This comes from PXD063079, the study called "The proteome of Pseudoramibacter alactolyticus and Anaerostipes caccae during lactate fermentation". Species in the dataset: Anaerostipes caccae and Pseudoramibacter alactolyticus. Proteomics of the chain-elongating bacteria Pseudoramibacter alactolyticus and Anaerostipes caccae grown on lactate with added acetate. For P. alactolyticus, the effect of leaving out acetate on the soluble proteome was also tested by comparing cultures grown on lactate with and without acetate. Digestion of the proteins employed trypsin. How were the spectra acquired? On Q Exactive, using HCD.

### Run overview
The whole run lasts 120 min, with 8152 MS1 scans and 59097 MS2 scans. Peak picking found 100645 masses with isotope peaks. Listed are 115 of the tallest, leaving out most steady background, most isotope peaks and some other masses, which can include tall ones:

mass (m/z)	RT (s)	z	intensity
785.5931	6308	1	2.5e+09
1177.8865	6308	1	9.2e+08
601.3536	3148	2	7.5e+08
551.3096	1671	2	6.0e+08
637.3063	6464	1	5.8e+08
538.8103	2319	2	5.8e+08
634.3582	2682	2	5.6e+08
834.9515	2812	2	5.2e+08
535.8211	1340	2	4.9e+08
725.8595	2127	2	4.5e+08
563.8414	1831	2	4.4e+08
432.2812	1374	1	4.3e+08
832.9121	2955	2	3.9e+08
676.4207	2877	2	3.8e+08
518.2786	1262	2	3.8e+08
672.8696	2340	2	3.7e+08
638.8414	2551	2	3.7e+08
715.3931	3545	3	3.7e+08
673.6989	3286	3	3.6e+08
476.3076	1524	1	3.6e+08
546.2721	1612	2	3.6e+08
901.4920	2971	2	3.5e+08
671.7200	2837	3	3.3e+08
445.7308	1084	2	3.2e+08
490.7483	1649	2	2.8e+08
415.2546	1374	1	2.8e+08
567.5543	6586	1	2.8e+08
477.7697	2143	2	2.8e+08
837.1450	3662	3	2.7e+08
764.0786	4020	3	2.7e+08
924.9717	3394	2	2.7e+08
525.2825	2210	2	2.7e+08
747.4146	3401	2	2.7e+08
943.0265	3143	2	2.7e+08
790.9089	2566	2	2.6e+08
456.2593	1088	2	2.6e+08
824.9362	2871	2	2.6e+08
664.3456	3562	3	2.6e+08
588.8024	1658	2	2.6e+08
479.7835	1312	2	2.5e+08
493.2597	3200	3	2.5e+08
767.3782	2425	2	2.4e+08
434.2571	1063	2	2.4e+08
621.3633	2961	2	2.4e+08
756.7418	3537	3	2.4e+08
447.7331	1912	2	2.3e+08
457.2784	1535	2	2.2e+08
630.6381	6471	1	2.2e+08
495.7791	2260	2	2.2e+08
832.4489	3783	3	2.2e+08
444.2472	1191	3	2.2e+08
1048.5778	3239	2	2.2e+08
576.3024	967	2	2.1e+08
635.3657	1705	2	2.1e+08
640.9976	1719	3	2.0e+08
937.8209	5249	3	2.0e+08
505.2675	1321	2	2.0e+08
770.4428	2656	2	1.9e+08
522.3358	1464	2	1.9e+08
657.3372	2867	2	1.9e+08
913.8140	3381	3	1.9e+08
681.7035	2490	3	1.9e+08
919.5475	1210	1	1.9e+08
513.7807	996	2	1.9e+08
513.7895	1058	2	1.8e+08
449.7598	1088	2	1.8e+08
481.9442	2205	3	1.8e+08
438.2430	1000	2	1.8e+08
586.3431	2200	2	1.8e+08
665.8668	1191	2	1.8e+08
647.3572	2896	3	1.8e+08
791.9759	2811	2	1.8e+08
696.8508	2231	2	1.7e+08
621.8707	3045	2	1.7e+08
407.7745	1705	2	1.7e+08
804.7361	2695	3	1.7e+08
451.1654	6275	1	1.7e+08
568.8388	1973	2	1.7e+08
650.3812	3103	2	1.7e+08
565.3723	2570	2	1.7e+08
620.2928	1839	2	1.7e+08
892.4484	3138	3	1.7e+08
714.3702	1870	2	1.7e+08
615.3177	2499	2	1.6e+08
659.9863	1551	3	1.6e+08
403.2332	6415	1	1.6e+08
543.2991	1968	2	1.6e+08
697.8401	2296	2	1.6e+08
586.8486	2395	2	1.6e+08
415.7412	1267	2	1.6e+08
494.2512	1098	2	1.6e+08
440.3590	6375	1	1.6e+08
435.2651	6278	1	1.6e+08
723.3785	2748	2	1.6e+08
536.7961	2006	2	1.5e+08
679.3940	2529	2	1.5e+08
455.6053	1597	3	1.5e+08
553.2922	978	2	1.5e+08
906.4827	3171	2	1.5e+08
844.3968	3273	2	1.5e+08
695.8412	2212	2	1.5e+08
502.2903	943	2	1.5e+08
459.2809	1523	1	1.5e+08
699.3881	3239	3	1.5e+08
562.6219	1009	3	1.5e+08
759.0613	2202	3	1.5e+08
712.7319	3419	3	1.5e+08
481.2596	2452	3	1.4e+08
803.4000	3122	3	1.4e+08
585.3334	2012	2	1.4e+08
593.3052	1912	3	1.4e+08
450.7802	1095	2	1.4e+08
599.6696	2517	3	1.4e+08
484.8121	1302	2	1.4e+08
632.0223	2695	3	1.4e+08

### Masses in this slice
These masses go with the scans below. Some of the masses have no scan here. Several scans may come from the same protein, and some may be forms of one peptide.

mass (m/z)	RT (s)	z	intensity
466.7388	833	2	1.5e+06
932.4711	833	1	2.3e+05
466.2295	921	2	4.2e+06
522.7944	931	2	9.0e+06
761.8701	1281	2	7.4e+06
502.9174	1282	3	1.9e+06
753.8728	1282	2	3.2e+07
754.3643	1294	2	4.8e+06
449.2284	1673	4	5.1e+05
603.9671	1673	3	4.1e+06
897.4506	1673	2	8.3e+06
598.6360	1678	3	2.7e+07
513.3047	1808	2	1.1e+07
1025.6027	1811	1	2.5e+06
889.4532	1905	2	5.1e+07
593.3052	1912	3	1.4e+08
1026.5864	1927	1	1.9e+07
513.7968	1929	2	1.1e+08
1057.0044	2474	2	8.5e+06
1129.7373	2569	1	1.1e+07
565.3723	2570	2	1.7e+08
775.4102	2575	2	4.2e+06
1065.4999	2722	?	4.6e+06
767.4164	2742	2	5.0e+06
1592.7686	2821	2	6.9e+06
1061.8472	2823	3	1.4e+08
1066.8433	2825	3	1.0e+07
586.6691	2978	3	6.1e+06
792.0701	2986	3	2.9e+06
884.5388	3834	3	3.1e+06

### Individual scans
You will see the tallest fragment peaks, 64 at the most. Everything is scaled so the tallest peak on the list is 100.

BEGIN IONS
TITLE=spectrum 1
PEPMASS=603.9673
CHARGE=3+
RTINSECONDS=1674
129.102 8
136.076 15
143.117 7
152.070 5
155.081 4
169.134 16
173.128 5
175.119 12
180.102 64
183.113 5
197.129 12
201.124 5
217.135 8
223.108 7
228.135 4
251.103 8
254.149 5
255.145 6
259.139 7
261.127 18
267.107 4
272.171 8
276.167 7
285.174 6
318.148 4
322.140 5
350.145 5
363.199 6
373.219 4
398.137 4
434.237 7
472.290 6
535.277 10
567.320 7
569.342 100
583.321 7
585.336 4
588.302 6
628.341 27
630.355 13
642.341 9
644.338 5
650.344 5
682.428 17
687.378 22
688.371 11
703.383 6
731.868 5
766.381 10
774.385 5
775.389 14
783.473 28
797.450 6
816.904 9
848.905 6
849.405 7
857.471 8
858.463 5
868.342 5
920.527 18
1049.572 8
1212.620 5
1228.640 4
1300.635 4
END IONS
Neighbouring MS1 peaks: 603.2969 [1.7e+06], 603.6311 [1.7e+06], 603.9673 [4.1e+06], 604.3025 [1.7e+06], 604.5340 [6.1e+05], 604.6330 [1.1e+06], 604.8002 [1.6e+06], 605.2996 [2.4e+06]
Fragment assignments: nothing assigned
Best candidate: not identified

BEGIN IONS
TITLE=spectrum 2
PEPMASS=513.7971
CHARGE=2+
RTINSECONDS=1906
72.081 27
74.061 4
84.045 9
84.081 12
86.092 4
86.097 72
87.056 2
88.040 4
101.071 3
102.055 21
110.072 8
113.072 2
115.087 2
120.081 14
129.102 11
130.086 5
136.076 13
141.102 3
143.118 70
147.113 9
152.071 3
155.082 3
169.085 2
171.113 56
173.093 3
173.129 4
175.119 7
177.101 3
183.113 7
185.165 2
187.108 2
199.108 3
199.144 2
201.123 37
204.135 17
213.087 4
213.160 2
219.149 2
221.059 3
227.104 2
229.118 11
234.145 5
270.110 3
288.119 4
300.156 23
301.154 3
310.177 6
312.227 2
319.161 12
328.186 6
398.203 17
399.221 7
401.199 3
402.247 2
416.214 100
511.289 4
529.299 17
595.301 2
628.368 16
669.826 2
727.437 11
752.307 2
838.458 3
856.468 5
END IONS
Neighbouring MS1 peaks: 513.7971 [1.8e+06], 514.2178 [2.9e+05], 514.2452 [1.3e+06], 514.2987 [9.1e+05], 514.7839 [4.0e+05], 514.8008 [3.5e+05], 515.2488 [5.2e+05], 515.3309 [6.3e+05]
Fragment assignments: 416.214 = y4, 86.097 = imm. L/I, 143.118 = a2, 171.113 = b2, 201.123 = internal EV-28, 72.081 = imm. V, 300.156 = b3, 102.055 = imm. E, 204.135 = y2, 529.299 = y5, 398.203 = y4-18, 628.368 = y6, 319.161 = y3, 84.081 = imm. K-17, 727.437 = y7, 229.118 = internal EV, 129.102 = y1-18, 147.113 = y1, 84.045 = imm. E-18, 399.221 = b4, 328.186 = internal EVV, 310.177 = internal EVV-18, 130.086 = y1-17, 213.087 = internal PN[+0.9840], 270.110 = internal PN[+0.9840]G, 185.165 = internal VL-28, 199.144 = internal VV, 187.108 = y2-17, 213.160 = internal VL, 312.227 = internal VVL
Best candidate: GLEVVLPN[+0.9840]GK
Posterior probability: 0.99
Source protein: Glycolate oxidase, subunit GlcD (ANACAC_01353, B0MCR1, Anaerostipes caccae)

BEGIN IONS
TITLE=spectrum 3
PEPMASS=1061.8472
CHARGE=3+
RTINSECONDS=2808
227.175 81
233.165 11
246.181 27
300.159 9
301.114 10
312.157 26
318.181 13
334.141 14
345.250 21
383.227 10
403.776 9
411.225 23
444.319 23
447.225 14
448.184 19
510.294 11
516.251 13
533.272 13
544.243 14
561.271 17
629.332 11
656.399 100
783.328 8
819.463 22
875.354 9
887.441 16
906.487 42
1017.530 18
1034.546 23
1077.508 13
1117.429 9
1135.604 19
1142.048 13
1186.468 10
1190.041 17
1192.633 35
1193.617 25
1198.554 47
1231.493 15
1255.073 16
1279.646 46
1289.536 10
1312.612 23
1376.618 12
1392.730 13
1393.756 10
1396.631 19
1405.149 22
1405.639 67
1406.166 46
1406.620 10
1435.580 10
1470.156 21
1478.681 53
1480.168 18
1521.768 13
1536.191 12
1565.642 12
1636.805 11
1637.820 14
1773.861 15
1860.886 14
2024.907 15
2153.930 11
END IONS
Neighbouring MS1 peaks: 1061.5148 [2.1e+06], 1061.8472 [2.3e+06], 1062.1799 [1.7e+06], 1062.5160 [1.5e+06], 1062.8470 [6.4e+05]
Fragment assignments: 656.399 = y6, 227.175 = b2, 1405.639 = y25^2+i, 1478.681 = y26^2, 1198.554 = y21^2, 1279.646 = y12, 906.487 = y8, 1192.633 = y11, 246.181 = y2, 312.157 = internal PDV, 444.319 = y4, 411.225 = internal PDVV, 1312.612 = b23^2, 1034.546 = y9, 1405.149 = y25^2, 819.463 = y7, 1470.156 = y26-17^2, 345.250 = y3, 448.184 = internal FGEN, 1135.604 = y10, 1396.631 = y25-17^2, 1017.530 = y9-17, 1190.041 = y21-17^2, 887.441 = y16^2, 1255.073 = y22^2, 1773.861 = y16, 1860.886 = y17, 334.141 = internal FGE, 447.225 = internal LFGE, 1637.820 = y15+i, 318.181 = internal LFG, 1392.730 = y13, 1521.768 = y14, 1376.618 = y24^2, 510.294 = internal PDVVV, 1636.805 = y15, 301.114 = internal GEN
Best candidate: ILFGENINEEYSHDELSGTQSYPDVVVK picked at isotope +1
Posterior probability: 0.98
Source protein: Glycolate oxidase, subunit GlcD (ANACAC_01353, B0MCR1, Anaerostipes caccae)

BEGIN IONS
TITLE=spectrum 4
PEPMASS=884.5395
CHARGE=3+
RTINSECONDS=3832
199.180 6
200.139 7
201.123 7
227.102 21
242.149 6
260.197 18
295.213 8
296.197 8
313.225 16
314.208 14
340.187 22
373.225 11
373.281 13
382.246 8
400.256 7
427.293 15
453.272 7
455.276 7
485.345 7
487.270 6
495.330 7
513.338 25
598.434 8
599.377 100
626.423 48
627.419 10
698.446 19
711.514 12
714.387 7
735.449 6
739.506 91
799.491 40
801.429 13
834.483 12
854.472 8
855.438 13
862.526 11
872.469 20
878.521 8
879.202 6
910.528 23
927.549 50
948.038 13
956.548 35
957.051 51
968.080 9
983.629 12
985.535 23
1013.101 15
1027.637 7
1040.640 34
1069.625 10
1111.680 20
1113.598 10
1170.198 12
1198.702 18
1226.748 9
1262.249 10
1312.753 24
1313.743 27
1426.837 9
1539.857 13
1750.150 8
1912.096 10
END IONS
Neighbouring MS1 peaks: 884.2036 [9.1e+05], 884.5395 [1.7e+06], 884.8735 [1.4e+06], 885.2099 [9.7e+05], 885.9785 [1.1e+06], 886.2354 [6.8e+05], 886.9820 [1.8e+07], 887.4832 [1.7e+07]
Fragment assignments: 599.377 = y5, 739.506 = b7, 957.051 = y17^2+i, 927.549 = y8, 626.423 = b6, 799.491 = y7, 956.548 = y17^2, 1040.640 = y9, 513.338 = b5, 1312.753 = y12, 910.528 = y8-17, 340.187 = internal PEI, 227.102 = internal PE, 1111.680 = y10, 698.446 = y6, 1198.702 = y11, 260.197 = y2, 313.225 = b3, 1013.101 = y18^2, 427.293 = internal ISLL, 314.208 = internal ISL, 373.281 = y3, 1539.857 = y14, 948.038 = y17-17^2, 711.514 = a7, 983.629 = b9, 834.483 = y15^2, 373.225 = internal PFK, 862.526 = b16^2, 1069.625 = y19^2, 1912.096 = y17, 968.080 = b18-18^2, 878.521 = precursor-17^3, 296.197 = b3-17, 295.213 = b3-18, 382.246 = b4-18, 201.123 = internal IS, 495.330 = b5-18, 453.272 = internal PEII, 200.139 = b2, 400.256 = b4, 485.345 = a5, 455.276 = y8-18^2, 487.270 = internal PFKN, 242.149 = internal IQ
Best candidate: KAISLLIPFKNLNSAIQTVPEIIK picked at isotope +1
Posterior probability: 0.99
Source protein: Glycolate oxidase, subunit GlcD (ANACAC_01353, B0MCR1, Anaerostipes caccae)

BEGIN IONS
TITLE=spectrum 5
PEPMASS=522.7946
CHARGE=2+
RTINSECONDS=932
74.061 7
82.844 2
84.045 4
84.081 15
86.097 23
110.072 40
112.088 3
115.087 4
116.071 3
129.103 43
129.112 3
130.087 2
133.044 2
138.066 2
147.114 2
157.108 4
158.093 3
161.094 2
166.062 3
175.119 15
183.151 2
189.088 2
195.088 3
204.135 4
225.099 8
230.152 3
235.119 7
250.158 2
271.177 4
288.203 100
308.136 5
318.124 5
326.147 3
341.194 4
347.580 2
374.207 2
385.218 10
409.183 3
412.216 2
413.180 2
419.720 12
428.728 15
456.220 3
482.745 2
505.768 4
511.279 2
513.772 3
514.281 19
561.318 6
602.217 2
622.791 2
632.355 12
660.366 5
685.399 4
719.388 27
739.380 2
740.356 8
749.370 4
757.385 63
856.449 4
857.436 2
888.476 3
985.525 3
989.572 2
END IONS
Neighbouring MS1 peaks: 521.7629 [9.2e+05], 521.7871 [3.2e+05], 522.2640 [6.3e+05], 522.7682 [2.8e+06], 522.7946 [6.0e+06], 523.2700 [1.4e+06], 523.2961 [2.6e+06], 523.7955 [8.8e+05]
Fragment assignments: 288.203 = y2, 757.385 = b6, 86.097 = imm. L/I, 514.281 = precursor-17^2, 84.081 = imm. K-17, 175.119 = y1, 385.218 = b3, 740.356 = b6-17, 660.366 = y5, 271.177 = y2-17, 157.108 = y1-18, 84.045 = imm. E-18, 158.093 = y1-17, 888.476 = y7, 112.088 = imm. R-17, 129.112 = a1, 739.380 = b6-18
Best candidate: RLDEKDLR
Posterior probability: 0.95
Source protein: Glycolate oxidase, subunit GlcD (ANACAC_01353, B0MCR1, Anaerostipes caccae)
Further peaks fit a co-eluting peptide: TSHSAIIC[+57.0215]R (2+, m/z 522.77): 189.088 = b2, 326.147 = b3, 413.180 = b4, 561.318 = y4, 632.355 = y5, 719.388 = y6, 856.449 = y7

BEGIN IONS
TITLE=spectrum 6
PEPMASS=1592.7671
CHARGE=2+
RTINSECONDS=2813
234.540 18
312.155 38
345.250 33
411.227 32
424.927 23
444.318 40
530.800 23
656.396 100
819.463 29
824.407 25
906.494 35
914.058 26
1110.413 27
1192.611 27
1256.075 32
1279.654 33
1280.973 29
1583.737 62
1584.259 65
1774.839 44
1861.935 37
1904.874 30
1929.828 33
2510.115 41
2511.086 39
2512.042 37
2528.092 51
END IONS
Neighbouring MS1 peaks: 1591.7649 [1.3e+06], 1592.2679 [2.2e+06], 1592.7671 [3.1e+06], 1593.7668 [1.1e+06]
Fragment assignments: 656.396 = y6, 1583.737 = precursor-17^2, 2528.092 = b22, 444.318 = y4, 2511.086 = b22-17, 312.155 = internal PDV, 906.494 = y8, 345.250 = y3, 1279.654 = y12, 411.227 = internal PDVV, 1904.874 = b16, 819.463 = y7, 1192.611 = y11
Best candidate: ILFGENIN[+0.9840]EEYSHDELSGTQSYPDVVVK picked at isotope +1
Posterior probability: 0.40
Runners-up: ILFGEN[+0.9840]INEEYSHDELSGTQSYPDVVVK picked at isotope +1 [0.25]; ILFGENINEEYSHDELSGTQSYPDVVVK picked at isotope +2 [0.25]
A deamidated peptide is hard to tell from a heavier isotope of the unmodified one.
Source protein: Glycolate oxidase, subunit GlcD (ANACAC_01353, B0MCR1, Anaerostipes caccae)

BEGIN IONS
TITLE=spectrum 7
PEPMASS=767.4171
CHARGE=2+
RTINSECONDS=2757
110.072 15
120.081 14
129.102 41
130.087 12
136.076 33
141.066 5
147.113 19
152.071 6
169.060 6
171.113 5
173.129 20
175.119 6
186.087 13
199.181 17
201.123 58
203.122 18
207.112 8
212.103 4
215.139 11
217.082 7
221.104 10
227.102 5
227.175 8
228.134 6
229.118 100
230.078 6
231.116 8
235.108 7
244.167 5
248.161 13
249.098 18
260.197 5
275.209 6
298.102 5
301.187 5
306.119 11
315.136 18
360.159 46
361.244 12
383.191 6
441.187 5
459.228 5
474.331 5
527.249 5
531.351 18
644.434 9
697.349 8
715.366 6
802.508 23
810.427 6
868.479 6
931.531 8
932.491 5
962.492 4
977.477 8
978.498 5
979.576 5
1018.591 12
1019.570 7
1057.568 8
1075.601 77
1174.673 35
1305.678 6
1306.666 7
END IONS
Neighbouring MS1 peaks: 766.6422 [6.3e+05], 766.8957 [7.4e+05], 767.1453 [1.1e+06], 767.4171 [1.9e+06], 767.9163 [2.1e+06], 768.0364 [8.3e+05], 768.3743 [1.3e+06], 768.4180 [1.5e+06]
Fragment assignments: 229.118 = b2, 1075.601 = y11, 201.123 = a2, 360.159 = b3, 129.102 = y1-18, 1174.673 = y12, 802.508 = y8, 147.113 = y1, 203.122 = internal MV-28, 531.351 = y5, 199.181 = internal II-28, 248.161 = y2, 361.244 = y3, 130.087 = y1-17, 215.139 = internal TL, 644.434 = y6, 227.175 = internal II, 231.116 = internal MV, 217.082 = internal SE, 171.113 = internal LG, 474.331 = y4, 459.228 = b4
Best candidate: DLMVGSEGTLGIITK
Posterior probability: 0.99
Source protein: Glycolate oxidase, subunit GlcD (ANACAC_01353, B0MCR1, Anaerostipes caccae)

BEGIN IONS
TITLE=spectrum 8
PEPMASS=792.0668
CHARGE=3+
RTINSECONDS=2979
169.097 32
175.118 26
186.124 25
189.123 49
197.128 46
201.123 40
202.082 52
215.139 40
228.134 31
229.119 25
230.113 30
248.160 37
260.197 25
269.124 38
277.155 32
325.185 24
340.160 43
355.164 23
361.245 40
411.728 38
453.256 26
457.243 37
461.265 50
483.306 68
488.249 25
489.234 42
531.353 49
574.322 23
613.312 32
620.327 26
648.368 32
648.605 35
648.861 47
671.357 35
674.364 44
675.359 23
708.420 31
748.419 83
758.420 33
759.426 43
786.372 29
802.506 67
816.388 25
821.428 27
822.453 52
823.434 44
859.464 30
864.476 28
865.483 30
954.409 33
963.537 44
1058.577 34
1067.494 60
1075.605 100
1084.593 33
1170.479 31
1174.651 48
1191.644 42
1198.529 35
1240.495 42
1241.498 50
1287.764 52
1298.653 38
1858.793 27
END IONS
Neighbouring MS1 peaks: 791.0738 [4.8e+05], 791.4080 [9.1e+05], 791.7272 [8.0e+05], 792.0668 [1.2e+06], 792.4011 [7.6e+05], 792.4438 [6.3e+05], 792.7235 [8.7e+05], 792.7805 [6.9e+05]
Fragment assignments: 1075.605 = y11, 802.506 = y8, 1067.494 = b10, 822.453 = y16-18^2, 202.082 = b2, 531.353 = y5, 1174.651 = y12, 361.245 = y3, 248.160 = y2, 1198.529 = b11, 1058.577 = y11-17, 954.409 = b9, 758.420 = y15-18^2
Best candidate: NSSGYAMKDLMVGSEGTLGIITK picked at isotope +2
Posterior probability: 0.90
Source protein: Glycolate oxidase, subunit GlcD (ANACAC_01353, B0MCR1, Anaerostipes caccae)

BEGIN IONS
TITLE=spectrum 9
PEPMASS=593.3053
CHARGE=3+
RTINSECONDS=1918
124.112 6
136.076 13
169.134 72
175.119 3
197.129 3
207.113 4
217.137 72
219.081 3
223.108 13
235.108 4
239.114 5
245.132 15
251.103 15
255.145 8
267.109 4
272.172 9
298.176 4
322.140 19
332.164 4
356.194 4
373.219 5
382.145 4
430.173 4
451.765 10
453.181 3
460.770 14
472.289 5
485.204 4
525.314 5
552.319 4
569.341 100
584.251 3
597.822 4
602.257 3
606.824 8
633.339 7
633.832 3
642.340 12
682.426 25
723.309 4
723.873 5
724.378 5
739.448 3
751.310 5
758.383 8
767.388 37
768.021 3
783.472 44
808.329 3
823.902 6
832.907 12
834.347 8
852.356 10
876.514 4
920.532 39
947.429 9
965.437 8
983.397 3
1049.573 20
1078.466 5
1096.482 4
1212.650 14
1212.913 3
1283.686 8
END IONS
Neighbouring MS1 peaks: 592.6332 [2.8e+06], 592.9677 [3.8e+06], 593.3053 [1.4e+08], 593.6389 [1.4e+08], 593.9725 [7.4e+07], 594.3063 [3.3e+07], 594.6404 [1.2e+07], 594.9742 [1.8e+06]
Fragment assignments: 569.341 = y5, 169.134 = internal PV-28, 217.137 = a2, 783.472 = y7, 920.532 = y8, 767.388 = y13^2, 682.426 = y6, 1049.573 = y9, 322.140 = internal SYA, 251.103 = internal SY, 245.132 = b2, 460.770 = y8^2, 223.108 = internal SY-28, 136.076 = imm. Y, 832.907 = y14^2, 642.340 = y11^2, 451.765 = y8-18^2, 272.172 = y2, 758.383 = y13-18^2, 1283.686 = y11, 255.145 = y2-17, 606.824 = y10^2, 633.339 = y11-18^2, 823.902 = y14-18^2, 472.289 = y4, 724.378 = y12^2+i, 239.114 = internal HT, 723.873 = y12^2, 1078.466 = b9-18, 373.219 = y3, 382.145 = internal MSY, 1096.482 = b9, 267.109 = internal EH, 332.164 = b3, 235.108 = internal YA, 356.194 = y3-17, 207.113 = internal YA-28, 485.204 = internal SYAY, 597.822 = y10-18^2, 430.173 = internal YEH, 552.319 = y5-17, 298.176 = internal PVT, 633.832 = y11-17^2, 219.081 = internal MS, 197.129 = internal PV, 175.119 = y1, 453.181 = internal MSYA
Best candidate: IMSYAYEHTIPVTPR
Posterior probability: 0.99
Source protein: Glycolate oxidase, subunit GlcD (ANACAC_01353, B0MCR1, Anaerostipes caccae)

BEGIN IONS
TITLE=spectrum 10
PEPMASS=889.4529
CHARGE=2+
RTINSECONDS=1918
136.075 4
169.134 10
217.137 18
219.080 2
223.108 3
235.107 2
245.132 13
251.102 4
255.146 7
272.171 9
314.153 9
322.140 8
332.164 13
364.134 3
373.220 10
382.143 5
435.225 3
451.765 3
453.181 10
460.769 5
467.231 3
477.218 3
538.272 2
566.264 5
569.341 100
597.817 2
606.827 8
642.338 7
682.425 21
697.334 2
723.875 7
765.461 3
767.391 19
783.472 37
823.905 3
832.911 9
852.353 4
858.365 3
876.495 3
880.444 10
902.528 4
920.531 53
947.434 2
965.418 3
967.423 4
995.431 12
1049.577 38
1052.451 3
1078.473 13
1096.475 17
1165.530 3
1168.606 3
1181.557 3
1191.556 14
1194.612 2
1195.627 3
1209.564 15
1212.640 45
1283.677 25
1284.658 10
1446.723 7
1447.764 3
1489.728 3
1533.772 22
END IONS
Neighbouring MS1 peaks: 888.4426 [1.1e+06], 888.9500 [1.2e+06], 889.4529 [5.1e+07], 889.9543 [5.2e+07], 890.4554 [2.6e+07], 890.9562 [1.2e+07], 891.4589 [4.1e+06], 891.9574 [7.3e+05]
The same neutral mass as scan 9, in a different charge state and at about the same time. Shared peaks include scan 9's y8^2, y9, y10^2, y11, y11^2, y12^2, y13^2 and y14^2.
Fragment assignments: 569.341 = y5, 920.531 = y8, 1212.640 = y10, 1049.577 = y9, 783.472 = y7, 1283.677 = y11, 1533.772 = y13, 682.425 = y6, 767.391 = y13^2, 217.137 = a2, 1096.475 = b9, 1209.564 = b10, 1191.556 = b10-18, 245.132 = b2, 332.164 = b3, 1078.473 = b9-18, 995.431 = b8, 453.181 = internal MSYA, 880.444 = precursor-18^2, 373.220 = y3, 272.171 = y2, 314.153 = b3-18, 832.911 = y14^2, 322.140 = internal SYA, 606.827 = y10^2, 642.338 = y11^2, 255.146 = y2-17, 723.875 = y12^2, 382.143 = internal MSY, 566.264 = b5, 460.769 = y8^2, 136.075 = imm. Y, 902.528 = y8-18, 251.102 = internal SY, 823.905 = y14-18^2, 364.134 = internal MSY-18, 477.218 = b4-18, 451.765 = y8-18^2, 858.365 = b7, 223.108 = internal SY-28, 765.461 = y7-18, 219.080 = internal MS, 597.817 = y10-18^2, 235.107 = internal YA, 538.272 = a5
Best candidate: IMSYAYEHTIPVTPR
Posterior probability: 0.99
Source protein: Glycolate oxidase, subunit GlcD (ANACAC_01353, B0MCR1, Anaerostipes caccae)

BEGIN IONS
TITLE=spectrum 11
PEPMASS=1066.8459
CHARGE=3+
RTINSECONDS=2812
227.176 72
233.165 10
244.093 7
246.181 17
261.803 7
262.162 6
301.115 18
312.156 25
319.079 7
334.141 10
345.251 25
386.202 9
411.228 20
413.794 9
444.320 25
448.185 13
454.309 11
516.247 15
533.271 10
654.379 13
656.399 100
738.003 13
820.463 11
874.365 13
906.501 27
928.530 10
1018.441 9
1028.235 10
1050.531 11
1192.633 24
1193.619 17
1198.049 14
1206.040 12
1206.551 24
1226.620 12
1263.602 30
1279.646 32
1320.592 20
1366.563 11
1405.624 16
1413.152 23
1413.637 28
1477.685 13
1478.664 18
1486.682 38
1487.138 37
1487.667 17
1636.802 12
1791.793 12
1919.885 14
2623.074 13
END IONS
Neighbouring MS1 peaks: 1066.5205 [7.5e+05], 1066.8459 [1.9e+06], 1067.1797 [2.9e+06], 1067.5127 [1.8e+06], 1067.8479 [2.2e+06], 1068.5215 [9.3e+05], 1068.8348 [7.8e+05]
Fragment assignments: 656.399 = y6, 227.176 = b2, 1486.682 = y26^2, 1279.646 = y12, 906.501 = y8, 345.251 = y3, 312.156 = internal PDV, 444.320 = y4, 1206.551 = y21^2, 1192.633 = y11, 1413.152 = y25^2, 1320.592 = b23^2, 411.228 = internal PDVV, 301.115 = internal GEN, 246.181 = y2, 1919.885 = b16, 1198.049 = y21-17^2, 1477.685 = y26-18^2, 448.185 = internal FGEN, 1636.802 = y15, 334.141 = internal FGE, 244.093 = internal EN
Best candidate: ILFGENINEEYSH[+15.9949]DELSGTQSYPDVVVK
Posterior probability: 0.35
Source protein: Glycolate oxidase, subunit GlcD (ANACAC_01353, B0MCR1, Anaerostipes caccae), if the peptide is right

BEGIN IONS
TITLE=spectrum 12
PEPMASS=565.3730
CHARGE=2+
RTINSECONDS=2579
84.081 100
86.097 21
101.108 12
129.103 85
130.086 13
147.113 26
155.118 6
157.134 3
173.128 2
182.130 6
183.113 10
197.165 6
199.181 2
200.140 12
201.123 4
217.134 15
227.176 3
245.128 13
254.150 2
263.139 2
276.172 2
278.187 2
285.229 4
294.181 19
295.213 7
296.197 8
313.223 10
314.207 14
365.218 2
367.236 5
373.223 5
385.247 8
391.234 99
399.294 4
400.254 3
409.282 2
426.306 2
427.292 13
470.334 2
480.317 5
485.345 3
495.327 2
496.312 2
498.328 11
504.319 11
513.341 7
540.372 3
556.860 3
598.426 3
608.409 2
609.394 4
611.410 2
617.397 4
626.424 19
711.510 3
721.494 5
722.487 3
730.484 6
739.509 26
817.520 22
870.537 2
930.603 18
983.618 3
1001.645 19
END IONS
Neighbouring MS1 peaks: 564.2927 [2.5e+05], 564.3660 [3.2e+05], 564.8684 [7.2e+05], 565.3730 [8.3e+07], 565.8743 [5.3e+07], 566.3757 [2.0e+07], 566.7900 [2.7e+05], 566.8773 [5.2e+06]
Fragment assignments: 84.081 = imm. K-17, 391.234 = y3, 129.103 = y1-18, 739.509 = b7, 147.113 = y1, 817.520 = y7, 86.097 = imm. L/I, 626.424 = b6, 1001.645 = y9, 294.181 = y2, 930.603 = y8, 217.134 = internal PF-28, 314.207 = internal ISL, 245.128 = internal PF, 427.292 = internal ISLL, 130.086 = y1-17, 200.140 = b2, 101.108 = a1, 504.319 = y4, 183.113 = b2-17, 313.223 = b3, 385.247 = internal AISL, 296.197 = b3-17, 295.213 = b3-18, 513.341 = b5, 730.484 = y6, 182.130 = b2-18, 373.223 = y3-18, 721.494 = b7-18, 201.123 = internal IS, 617.397 = y5, 609.394 = b6-17, 285.229 = a3, 711.510 = a7, 722.487 = b7-17, 556.860 = precursor-17^2, 485.345 = a5, 598.426 = a6, 227.176 = internal LL, 400.254 = b4, 276.172 = y2-18, 608.409 = b6-18, 495.327 = b5-18, 496.312 = b5-17, 173.128 = internal IS-28, 199.181 = internal LL-28
Best candidate: KAISLLIPFK
Posterior probability: 0.99
Source protein: Glycolate oxidase, subunit GlcD (ANACAC_01353, B0MCR1, Anaerostipes caccae)

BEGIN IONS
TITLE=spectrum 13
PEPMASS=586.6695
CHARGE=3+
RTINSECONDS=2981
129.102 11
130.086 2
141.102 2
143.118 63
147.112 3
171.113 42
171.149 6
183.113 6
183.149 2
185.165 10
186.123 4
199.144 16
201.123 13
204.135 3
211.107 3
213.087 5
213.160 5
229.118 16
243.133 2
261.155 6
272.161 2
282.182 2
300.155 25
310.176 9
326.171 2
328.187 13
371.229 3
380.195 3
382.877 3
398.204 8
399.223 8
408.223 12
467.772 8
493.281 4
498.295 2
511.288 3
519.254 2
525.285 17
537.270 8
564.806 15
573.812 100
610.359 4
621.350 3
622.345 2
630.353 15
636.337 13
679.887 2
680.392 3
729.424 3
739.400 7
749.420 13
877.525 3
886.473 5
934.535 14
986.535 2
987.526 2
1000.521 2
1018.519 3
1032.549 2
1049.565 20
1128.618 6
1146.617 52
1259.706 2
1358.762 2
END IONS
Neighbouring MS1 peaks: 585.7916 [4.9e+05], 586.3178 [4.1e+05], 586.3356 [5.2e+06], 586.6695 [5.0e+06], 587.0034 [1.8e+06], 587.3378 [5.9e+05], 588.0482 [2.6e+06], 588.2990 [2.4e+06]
Fragment assignments: 573.812 = y11^2, 143.118 = a2, 1146.617 = y11, 171.113 = b2, 300.155 = b3, 1049.565 = y10, 525.285 = y10^2, 229.118 = internal EV, 199.144 = internal VV, 630.353 = y12^2, 564.806 = y11-18^2, 934.535 = y9, 636.337 = y6, 201.123 = internal EV-28, 328.187 = internal EVV, 749.420 = y7, 408.223 = y4, 129.102 = y1-18, 185.165 = internal VL-28, 310.176 = internal EVV-18, 399.223 = b4, 467.772 = y9^2, 537.270 = y5, 398.204 = internal PN[+0.9840]GK, 261.155 = y3, 171.149 = internal VV-28, 213.160 = internal VL, 213.087 = internal PN[+0.9840], 610.359 = internal PN[+0.9840]GKIV, 186.123 = y2-18, 511.288 = internal PN[+0.9840]GKI, 371.229 = a4, 147.112 = y1, 729.424 = y14^2, 680.392 = y13^2+i, 204.135 = y2, 621.350 = y12-18^2, 211.107 = internal EV-18, 679.887 = y13^2, 243.133 = internal LE, 326.171 = internal LPN[+0.9840], 1259.706 = y12, 519.254 = y5-18, 130.086 = y1-17, 272.161 = a3, 1358.762 = y13, 498.295 = b5
Best candidate: GLEVVLPN[+0.9840]GKIVEFGGK picked at isotope +1
Posterior probability: 0.90
Source protein: Glycolate oxidase, subunit GlcD (ANACAC_01353, B0MCR1, Anaerostipes caccae)

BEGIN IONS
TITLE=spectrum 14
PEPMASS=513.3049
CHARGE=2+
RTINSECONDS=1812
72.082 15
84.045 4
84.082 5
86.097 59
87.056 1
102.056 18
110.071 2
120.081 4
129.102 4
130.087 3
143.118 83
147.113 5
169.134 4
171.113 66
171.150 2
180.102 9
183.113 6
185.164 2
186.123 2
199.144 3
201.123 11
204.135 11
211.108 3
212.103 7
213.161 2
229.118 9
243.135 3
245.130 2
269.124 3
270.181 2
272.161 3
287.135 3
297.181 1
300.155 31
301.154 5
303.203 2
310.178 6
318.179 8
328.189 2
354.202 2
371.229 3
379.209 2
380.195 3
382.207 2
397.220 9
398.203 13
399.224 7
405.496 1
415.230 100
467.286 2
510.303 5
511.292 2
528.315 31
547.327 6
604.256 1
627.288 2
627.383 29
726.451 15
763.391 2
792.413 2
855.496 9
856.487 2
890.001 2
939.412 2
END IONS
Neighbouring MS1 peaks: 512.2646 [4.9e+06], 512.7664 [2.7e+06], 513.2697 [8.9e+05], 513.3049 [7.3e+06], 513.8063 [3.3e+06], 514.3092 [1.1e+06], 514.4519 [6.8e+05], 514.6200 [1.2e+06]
Compared with scan 2, the neutral mass is about 0.98 Da lighter. Shared peaks include that scan's b2, b3, b4, y1 and y2. Moved by the same mass: scan 2's y3 to 318.179, y4 to 415.230, y5 to 528.315, y6 to 627.383, y7 to 726.451.
Fragment assignments: 415.230 = y4, 143.118 = a2, 171.113 = b2, 86.097 = imm. L/I, 528.315 = y5, 300.155 = b3, 627.383 = y6, 102.056 = imm. E, 726.451 = y7, 72.082 = imm. V, 398.203 = y4-17, 204.135 = y2, 201.123 = internal EV-28, 397.220 = y4-18, 229.118 = internal EV, 855.496 = y8, 318.179 = y3, 399.224 = b4, 212.103 = internal PN, 310.178 = internal EVV-18, 147.113 = y1, 301.154 = y3-17, 84.082 = imm. K-17, 84.045 = imm. E-18, 129.102 = y1-18, 243.135 = internal LE, 272.161 = a3, 130.087 = y1-17, 269.124 = internal PNG, 371.229 = a4, 199.144 = internal VV, 211.108 = internal EV-18, 328.189 = internal EVV, 213.161 = internal VL, 511.292 = y5-17, 171.150 = internal VV-28, 185.164 = internal VL-28, 382.207 = internal LPNG, 186.123 = y2-18, 87.056 = imm. N
Best candidate: GLEVVLPNGK
Posterior probability: 0.99
Source protein: Glycolate oxidase, subunit GlcD (ANACAC_01353, B0MCR1, Anaerostipes caccae)

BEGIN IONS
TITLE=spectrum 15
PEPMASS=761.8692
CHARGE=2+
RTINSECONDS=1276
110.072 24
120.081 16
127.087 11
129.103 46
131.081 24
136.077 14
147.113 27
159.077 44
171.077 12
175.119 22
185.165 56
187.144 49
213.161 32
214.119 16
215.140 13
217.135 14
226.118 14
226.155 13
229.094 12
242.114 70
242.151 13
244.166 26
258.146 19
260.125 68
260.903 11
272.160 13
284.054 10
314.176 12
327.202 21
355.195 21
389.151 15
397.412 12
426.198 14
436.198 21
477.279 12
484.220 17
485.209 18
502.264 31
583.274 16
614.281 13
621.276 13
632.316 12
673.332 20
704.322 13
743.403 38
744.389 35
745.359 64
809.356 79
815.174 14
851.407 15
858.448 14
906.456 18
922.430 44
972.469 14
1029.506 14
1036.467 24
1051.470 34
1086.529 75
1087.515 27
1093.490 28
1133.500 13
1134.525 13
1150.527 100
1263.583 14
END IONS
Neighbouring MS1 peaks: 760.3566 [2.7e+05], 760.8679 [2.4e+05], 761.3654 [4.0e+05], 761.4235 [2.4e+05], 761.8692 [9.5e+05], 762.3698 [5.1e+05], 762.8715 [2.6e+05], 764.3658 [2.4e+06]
Fragment assignments: 1150.527 = y12, 809.356 = y8, 1086.529 = y12-64, 242.114 = b3-18, 260.125 = b3, 745.359 = y8-64, 159.077 = b2, 922.430 = y9, 1093.490 = y11, 131.081 = a2, 1036.467 = y10, 175.119 = y1, 355.195 = b4-18, 436.198 = y4, 583.274 = b7-18, 1029.506 = y11-64, 858.448 = y9-64, 621.276 = y6, 272.160 = internal TIG, 1133.500 = y12-17, 704.322 = y7-18, 229.094 = internal GGN, 632.316 = y13^2
Best candidate: SATIGGNISTNAGGM[+15.9949]R
Posterior probability: 0.99
Source protein: Glycolate oxidase, subunit GlcD (ANACAC_01353, B0MCR1, Anaerostipes caccae)

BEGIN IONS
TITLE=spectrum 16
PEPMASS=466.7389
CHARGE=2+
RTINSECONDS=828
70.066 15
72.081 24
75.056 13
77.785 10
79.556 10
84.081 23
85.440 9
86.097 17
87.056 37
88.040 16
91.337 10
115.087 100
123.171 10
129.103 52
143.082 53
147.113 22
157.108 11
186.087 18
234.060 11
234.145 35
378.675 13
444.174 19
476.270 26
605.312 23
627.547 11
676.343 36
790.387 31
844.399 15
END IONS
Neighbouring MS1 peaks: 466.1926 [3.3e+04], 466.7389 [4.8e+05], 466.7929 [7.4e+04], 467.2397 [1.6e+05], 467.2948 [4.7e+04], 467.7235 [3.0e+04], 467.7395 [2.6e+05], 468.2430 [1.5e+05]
Fragment assignments: 115.087 = a2, 143.082 = b2, 129.103 = y1-18, 87.056 = imm. N, 676.343 = y6, 234.145 = y2, 790.387 = y7, 476.270 = y4, 84.081 = imm. K-17, 605.312 = y5, 147.113 = y1, 444.174 = internal NAEE, 186.087 = internal AN, 86.097 = imm. L/I, 844.399 = y8-17
Best candidate: AANAEEISK
Posterior probability: 0.99
Source protein: Glycolate oxidase, subunit GlcD (ANACAC_01353, B0MCR1, Anaerostipes caccae)

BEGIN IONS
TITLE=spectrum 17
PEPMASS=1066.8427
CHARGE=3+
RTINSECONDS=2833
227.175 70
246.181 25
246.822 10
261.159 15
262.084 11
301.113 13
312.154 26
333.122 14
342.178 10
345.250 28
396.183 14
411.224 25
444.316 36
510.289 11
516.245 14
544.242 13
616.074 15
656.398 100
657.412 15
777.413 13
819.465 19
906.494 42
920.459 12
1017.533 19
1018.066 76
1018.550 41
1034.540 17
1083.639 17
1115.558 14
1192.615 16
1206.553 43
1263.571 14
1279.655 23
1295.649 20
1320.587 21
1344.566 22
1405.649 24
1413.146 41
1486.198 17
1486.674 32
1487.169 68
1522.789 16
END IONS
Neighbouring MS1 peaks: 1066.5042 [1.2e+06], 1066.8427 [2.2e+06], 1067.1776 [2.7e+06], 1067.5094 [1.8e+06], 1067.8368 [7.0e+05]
Fragment assignments: 656.398 = y6, 227.175 = b2, 1487.169 = y26^2+i, 1206.553 = y21^2, 906.494 = y8, 1413.146 = y25^2, 444.316 = y4, 1486.674 = y26^2, 345.250 = y3, 312.154 = internal PDV, 411.224 = internal PDVV, 246.181 = y2, 1279.655 = y12, 1320.587 = b23^2, 819.465 = y7, 1017.533 = y9-17, 1034.540 = y9, 1192.615 = y11, 261.159 = internal LF, 301.113 = internal GEN, 510.289 = internal PDVVV, 342.178 = internal NIN
Best candidate: ILFGENINEEYSH[+15.9949]DELSGTQSYPDVVVK
Posterior probability: 0.35
Source protein: Glycolate oxidase, subunit GlcD (ANACAC_01353, B0MCR1, Anaerostipes caccae), if the peptide is right

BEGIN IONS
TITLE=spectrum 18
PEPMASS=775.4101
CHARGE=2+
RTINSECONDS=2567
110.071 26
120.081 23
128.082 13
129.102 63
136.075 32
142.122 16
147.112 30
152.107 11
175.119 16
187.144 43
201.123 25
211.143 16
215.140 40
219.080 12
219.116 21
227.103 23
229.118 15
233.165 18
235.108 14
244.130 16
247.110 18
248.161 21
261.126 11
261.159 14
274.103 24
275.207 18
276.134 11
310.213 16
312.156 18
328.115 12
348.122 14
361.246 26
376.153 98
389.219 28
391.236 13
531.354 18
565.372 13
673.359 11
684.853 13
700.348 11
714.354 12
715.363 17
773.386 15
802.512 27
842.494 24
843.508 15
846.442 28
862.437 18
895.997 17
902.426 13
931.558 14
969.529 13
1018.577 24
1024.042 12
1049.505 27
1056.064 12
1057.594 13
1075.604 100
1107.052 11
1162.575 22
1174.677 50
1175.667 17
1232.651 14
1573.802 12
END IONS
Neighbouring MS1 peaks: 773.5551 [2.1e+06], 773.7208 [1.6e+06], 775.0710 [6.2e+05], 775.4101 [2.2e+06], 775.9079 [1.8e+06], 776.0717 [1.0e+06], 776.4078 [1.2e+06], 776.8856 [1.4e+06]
Compared with scan 7, this peptide measures about 15.99 Da heavier. Recurring here: scan 7's b2, y1, y2, y3, y5, y8, y11 and y12. Moved by the same mass: that scan's b3 to 376.153.
Fragment assignments: 1075.604 = y11, 376.153 = b3, 129.102 = y1-18, 1174.677 = y12, 147.112 = y1, 802.512 = y8, 361.246 = y3, 201.123 = a2, 1018.577 = y10, 274.103 = internal GSE, 248.161 = y2, 531.354 = y5, 312.156 = b3-64, 244.130 = internal VGS, 229.118 = b2, 931.558 = y9, 1057.594 = y11-18
Best candidate: DLM[+15.9949]VGSEGTLGIITK
Posterior probability: 0.99
Source protein: Glycolate oxidase, subunit GlcD (ANACAC_01353, B0MCR1, Anaerostipes caccae)

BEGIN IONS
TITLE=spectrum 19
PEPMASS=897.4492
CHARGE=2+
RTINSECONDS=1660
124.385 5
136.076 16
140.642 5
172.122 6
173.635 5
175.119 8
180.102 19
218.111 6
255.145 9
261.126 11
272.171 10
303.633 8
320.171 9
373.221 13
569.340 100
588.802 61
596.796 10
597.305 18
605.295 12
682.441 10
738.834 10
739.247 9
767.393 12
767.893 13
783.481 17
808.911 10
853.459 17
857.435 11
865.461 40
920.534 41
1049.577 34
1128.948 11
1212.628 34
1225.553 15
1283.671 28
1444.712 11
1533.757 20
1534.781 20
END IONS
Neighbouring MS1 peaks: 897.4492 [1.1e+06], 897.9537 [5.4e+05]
Against scan 9, the neutral mass is about 15.99 Da heavier. Shared peaks include scan 9's y2, y3, y5, y7, y8, y9, y11 and y13^2. Moved by the same mass: that scan's b2 to 261.126.
Fragment assignments: 569.340 = y5, 920.534 = y8, 1212.628 = y10, 1049.577 = y9, 1283.671 = y11, 1533.757 = y13, 783.481 = y7, 136.076 = imm. Y, 1225.553 = b10, 767.893 = y13^2+i, 373.221 = y3, 767.393 = y13^2, 261.126 = b2, 272.171 = y2, 255.145 = y2-17, 175.119 = y1
Best candidate: IM[+15.9949]SYAYEHTIPVTPR
Posterior probability: 0.99
Source protein: Glycolate oxidase, subunit GlcD (ANACAC_01353, B0MCR1, Anaerostipes caccae)

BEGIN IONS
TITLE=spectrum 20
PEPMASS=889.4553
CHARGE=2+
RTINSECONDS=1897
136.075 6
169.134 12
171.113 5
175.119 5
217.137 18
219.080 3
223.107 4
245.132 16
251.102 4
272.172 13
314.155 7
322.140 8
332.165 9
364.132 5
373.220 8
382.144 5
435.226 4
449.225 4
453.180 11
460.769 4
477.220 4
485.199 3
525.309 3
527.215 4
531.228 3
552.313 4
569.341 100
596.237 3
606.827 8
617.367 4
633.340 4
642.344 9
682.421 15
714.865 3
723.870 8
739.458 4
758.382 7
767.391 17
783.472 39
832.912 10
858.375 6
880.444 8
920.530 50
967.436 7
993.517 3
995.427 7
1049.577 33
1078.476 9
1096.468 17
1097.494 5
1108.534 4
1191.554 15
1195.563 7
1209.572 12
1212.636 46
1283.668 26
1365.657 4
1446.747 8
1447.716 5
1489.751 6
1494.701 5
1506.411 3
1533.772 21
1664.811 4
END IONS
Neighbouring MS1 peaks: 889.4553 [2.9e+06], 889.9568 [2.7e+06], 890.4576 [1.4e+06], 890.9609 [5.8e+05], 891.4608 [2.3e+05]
The same neutral mass as scan 9, at another charge and at about the same time. The peaks in common include that scan's y8^2, y9, y10^2, y11, y11^2, y12^2, y13^2 and y14^2.
Fragment assignments: 569.341 = y5, 920.530 = y8, 1212.636 = y10, 783.472 = y7, 1049.577 = y9, 1283.668 = y11, 1533.772 = y13, 217.137 = a2, 1096.468 = b9, 767.391 = y13^2, 245.132 = b2, 1191.554 = b10-18, 682.421 = y6, 272.172 = y2, 1209.572 = b10, 453.180 = internal MSYA, 832.912 = y14^2, 642.344 = y11^2, 332.165 = b3, 1078.476 = b9-18, 322.140 = internal SYA, 373.220 = y3, 723.870 = y12^2, 880.444 = precursor-18^2, 606.827 = y10^2, 1446.747 = y12, 995.427 = b8, 758.382 = y13-18^2, 967.436 = a8, 314.155 = b3-18, 858.375 = b7, 136.075 = imm. Y, 382.144 = internal MSY, 364.132 = internal MSY-18, 175.119 = y1, 251.102 = internal SY, 460.769 = y8^2, 527.215 = internal YAYE, 633.340 = y11-18^2, 552.313 = y5-17, 223.107 = internal SY-28, 477.220 = b4-18, 1664.811 = y14, 219.080 = internal MS, 714.865 = y12-18^2
Best candidate: IMSYAYEHTIPVTPR
Posterior probability: 0.99
Source protein: Glycolate oxidase, subunit GlcD (ANACAC_01353, B0MCR1, Anaerostipes caccae)

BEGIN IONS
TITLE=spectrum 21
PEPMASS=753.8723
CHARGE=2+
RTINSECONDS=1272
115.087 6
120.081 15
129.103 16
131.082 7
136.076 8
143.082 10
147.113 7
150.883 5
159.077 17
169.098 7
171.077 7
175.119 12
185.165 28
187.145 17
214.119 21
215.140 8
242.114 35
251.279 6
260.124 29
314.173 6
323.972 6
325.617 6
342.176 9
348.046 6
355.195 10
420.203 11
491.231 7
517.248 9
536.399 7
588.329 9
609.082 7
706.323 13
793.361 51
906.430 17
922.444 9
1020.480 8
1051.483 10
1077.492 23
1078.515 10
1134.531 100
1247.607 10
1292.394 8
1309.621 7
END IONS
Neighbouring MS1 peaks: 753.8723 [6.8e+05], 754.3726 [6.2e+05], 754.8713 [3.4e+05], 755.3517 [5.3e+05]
Compared with scan 15, this peptide measures about 15.99 Da lighter. The peaks in common include scan 15's b2, b3 and y1. Moved by the same mass: that scan's y4 to 420.203, y8 to 793.361, y9 to 906.430, y10 to 1020.480, y11 to 1077.492.
Fragment assignments: 1134.531 = y12, 793.361 = y8, 242.114 = b3-18, 260.124 = b3, 1077.492 = y11, 159.077 = b2, 187.145 = internal TI-28, 906.430 = y9, 706.323 = y7, 175.119 = y1, 420.203 = y4, 1247.607 = y13, 355.195 = b4-18, 342.176 = internal IGGN, 1020.480 = y10, 215.140 = internal TI, 131.082 = a2, 491.231 = y5
Best candidate: SATIGGNISTNAGGMR
Posterior probability: 0.99
Source protein: Glycolate oxidase, subunit GlcD (ANACAC_01353, B0MCR1, Anaerostipes caccae)

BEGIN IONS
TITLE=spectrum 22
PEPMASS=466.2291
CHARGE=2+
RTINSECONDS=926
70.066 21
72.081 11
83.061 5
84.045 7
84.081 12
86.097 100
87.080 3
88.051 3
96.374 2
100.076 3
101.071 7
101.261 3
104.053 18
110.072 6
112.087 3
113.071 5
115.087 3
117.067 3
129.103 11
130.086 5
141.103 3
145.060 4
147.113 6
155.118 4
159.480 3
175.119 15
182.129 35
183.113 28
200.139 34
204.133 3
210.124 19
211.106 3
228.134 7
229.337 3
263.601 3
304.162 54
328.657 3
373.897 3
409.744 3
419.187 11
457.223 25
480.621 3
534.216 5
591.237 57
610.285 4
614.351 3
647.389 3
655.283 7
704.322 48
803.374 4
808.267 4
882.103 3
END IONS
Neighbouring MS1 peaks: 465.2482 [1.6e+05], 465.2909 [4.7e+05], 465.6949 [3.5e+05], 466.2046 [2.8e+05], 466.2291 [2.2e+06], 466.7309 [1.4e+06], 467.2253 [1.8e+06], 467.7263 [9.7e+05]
Fragment assignments: 86.097 = imm. L/I, 591.237 = y5, 304.162 = y2, 704.322 = y6, 200.139 = a2, 457.223 = precursor-18^2, 210.124 = b2-18, 175.119 = y1, 419.187 = y3, 72.081 = imm. V, 101.071 = a1, 84.045 = imm. E-18, 228.134 = b2, 534.216 = y4, 610.285 = b6-18, 112.087 = imm. R-17, 211.106 = b2-17
Best candidate: QVIGDDER
Posterior probability: 0.99
Source protein: Glycolate oxidase, subunit GlcD (ANACAC_01353, B0MCR1, Anaerostipes caccae)

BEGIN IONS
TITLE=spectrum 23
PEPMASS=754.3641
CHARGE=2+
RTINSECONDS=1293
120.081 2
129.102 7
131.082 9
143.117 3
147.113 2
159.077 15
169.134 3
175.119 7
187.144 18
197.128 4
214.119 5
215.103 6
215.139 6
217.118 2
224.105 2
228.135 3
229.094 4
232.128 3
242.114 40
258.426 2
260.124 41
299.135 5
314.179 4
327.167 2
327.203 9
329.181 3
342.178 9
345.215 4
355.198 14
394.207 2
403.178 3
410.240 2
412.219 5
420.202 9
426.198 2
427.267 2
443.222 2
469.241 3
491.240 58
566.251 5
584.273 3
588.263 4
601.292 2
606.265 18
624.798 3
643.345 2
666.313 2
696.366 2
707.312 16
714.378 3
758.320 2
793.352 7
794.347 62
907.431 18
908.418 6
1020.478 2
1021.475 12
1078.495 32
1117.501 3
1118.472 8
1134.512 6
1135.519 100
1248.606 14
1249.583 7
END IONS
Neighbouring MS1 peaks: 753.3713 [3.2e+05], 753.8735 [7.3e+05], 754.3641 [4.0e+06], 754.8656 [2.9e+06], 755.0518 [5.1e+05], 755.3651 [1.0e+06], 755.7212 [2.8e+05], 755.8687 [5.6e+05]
Compared with scan 21, the neutral mass is about 0.98 Da heavier. The peaks in common include scan 21's b2, b3, y1, y4 and y5. Shifted by that mass: that scan's y7 to 707.312, y8 to 794.347, y9 to 907.431, y10 to 1021.475, y11 to 1078.495.
Fragment assignments: 1135.519 = y12, 794.347 = y8, 491.240 = y5, 260.124 = b3, 242.114 = b3-18, 1078.495 = y11, 907.431 = y9, 187.144 = internal TI-28, 606.265 = y6, 707.312 = y7, 159.077 = b2, 1248.606 = y13, 355.198 = b4-18, 1021.475 = y10, 131.082 = a2, 342.178 = internal IGGN, 420.202 = y4, 175.119 = y1, 215.139 = internal TI, 412.219 = b5-18, 229.094 = internal GGN, 197.128 = internal TI-18, 714.378 = b8, 624.798 = y13^2, 329.181 = internal TIGG, 228.135 = internal NI, 469.241 = b6-18, 232.128 = a3, 403.178 = y4-17, 1117.501 = y12-18, 584.273 = b7-17, 601.292 = b7, 696.366 = b8-18
Best candidate: SATIGGNISTN[+0.9840]AGGMR
Posterior probability: 0.99
Source protein: Glycolate oxidase, subunit GlcD (ANACAC_01353, B0MCR1, Anaerostipes caccae)

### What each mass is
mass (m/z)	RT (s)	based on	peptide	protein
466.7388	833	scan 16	AANAEEISK	Glycolate oxidase, subunit GlcD (B0MCR1)
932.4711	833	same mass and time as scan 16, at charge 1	AANAEEISK	Glycolate oxidase, subunit GlcD (B0MCR1)
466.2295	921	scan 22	QVIGDDER	Glycolate oxidase, subunit GlcD (B0MCR1)
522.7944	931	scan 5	RLDEKDLR	Glycolate oxidase, subunit GlcD (B0MCR1)
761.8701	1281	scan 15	SATIGGNISTNAGGM[+15.9949]R	Glycolate oxidase, subunit GlcD (B0MCR1)
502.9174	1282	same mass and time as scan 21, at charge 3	SATIGGNISTNAGGMR	Glycolate oxidase, subunit GlcD (B0MCR1)
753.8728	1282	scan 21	SATIGGNISTNAGGMR	Glycolate oxidase, subunit GlcD (B0MCR1)
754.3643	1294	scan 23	SATIGGNISTN[+0.9840]AGGMR	Glycolate oxidase, subunit GlcD (B0MCR1)
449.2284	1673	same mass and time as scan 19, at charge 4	IM[+15.9949]SYAYEHTIPVTPR	Glycolate oxidase, subunit GlcD (B0MCR1)
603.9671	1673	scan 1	no label	-
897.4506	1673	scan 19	IM[+15.9949]SYAYEHTIPVTPR	Glycolate oxidase, subunit GlcD (B0MCR1)
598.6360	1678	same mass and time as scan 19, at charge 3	IM[+15.9949]SYAYEHTIPVTPR	Glycolate oxidase, subunit GlcD (B0MCR1)
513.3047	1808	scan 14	GLEVVLPNGK	Glycolate oxidase, subunit GlcD (B0MCR1)
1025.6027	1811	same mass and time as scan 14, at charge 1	GLEVVLPNGK	Glycolate oxidase, subunit GlcD (B0MCR1)
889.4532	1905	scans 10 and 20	IMSYAYEHTIPVTPR	Glycolate oxidase, subunit GlcD (B0MCR1)
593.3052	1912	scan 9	IMSYAYEHTIPVTPR	Glycolate oxidase, subunit GlcD (B0MCR1)
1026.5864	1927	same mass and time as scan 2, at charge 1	GLEVVLPN[+0.9840]GK	Glycolate oxidase, subunit GlcD (B0MCR1)
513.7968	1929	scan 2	GLEVVLPN[+0.9840]GK	Glycolate oxidase, subunit GlcD (B0MCR1)
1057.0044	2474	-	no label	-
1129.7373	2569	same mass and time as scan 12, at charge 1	KAISLLIPFK	Glycolate oxidase, subunit GlcD (B0MCR1)
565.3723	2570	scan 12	KAISLLIPFK	Glycolate oxidase, subunit GlcD (B0MCR1)
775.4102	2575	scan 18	DLM[+15.9949]VGSEGTLGIITK	Glycolate oxidase, subunit GlcD (B0MCR1)
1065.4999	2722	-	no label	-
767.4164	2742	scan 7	DLMVGSEGTLGIITK	Glycolate oxidase, subunit GlcD (B0MCR1)
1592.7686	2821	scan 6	ILFGENIN[+0.9840]EEYSHDELSGTQSYPDVVVK picked at isotope +1 (uncertain)	Glycolate oxidase, subunit GlcD (B0MCR1)
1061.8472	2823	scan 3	ILFGENINEEYSHDELSGTQSYPDVVVK picked at isotope +1	Glycolate oxidase, subunit GlcD (B0MCR1)
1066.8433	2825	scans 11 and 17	ILFGENINEEYSH[+15.9949]DELSGTQSYPDVVVK (only a guess)	Glycolate oxidase, subunit GlcD (B0MCR1), if the peptide is right
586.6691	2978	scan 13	GLEVVLPN[+0.9840]GKIVEFGGK picked at isotope +1	Glycolate oxidase, subunit GlcD (B0MCR1)
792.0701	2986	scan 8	NSSGYAMKDLMVGSEGTLGIITK picked at isotope +2	Glycolate oxidase, subunit GlcD (B0MCR1)
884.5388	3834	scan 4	KAISLLIPFKNLNSAIQTVPEIIK picked at isotope +1	Glycolate oxidase, subunit GlcD (B0MCR1)

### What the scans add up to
- Scans 2, 3, 4, 5, 6, 7, 8, 9, 10, 12, 13, 14, 15, 16, 18, 19, 20, 21, 22 and 23: 12 peptides of Glycolate oxidase, subunit GlcD (ANACAC_01353, B0MCR1, Anaerostipes caccae). These scans cover residues 5-12, 16-75, 142-157, 170-186, 190-212 and 223-246 of its 467 residues. Scans 11 and 17 may belong here too.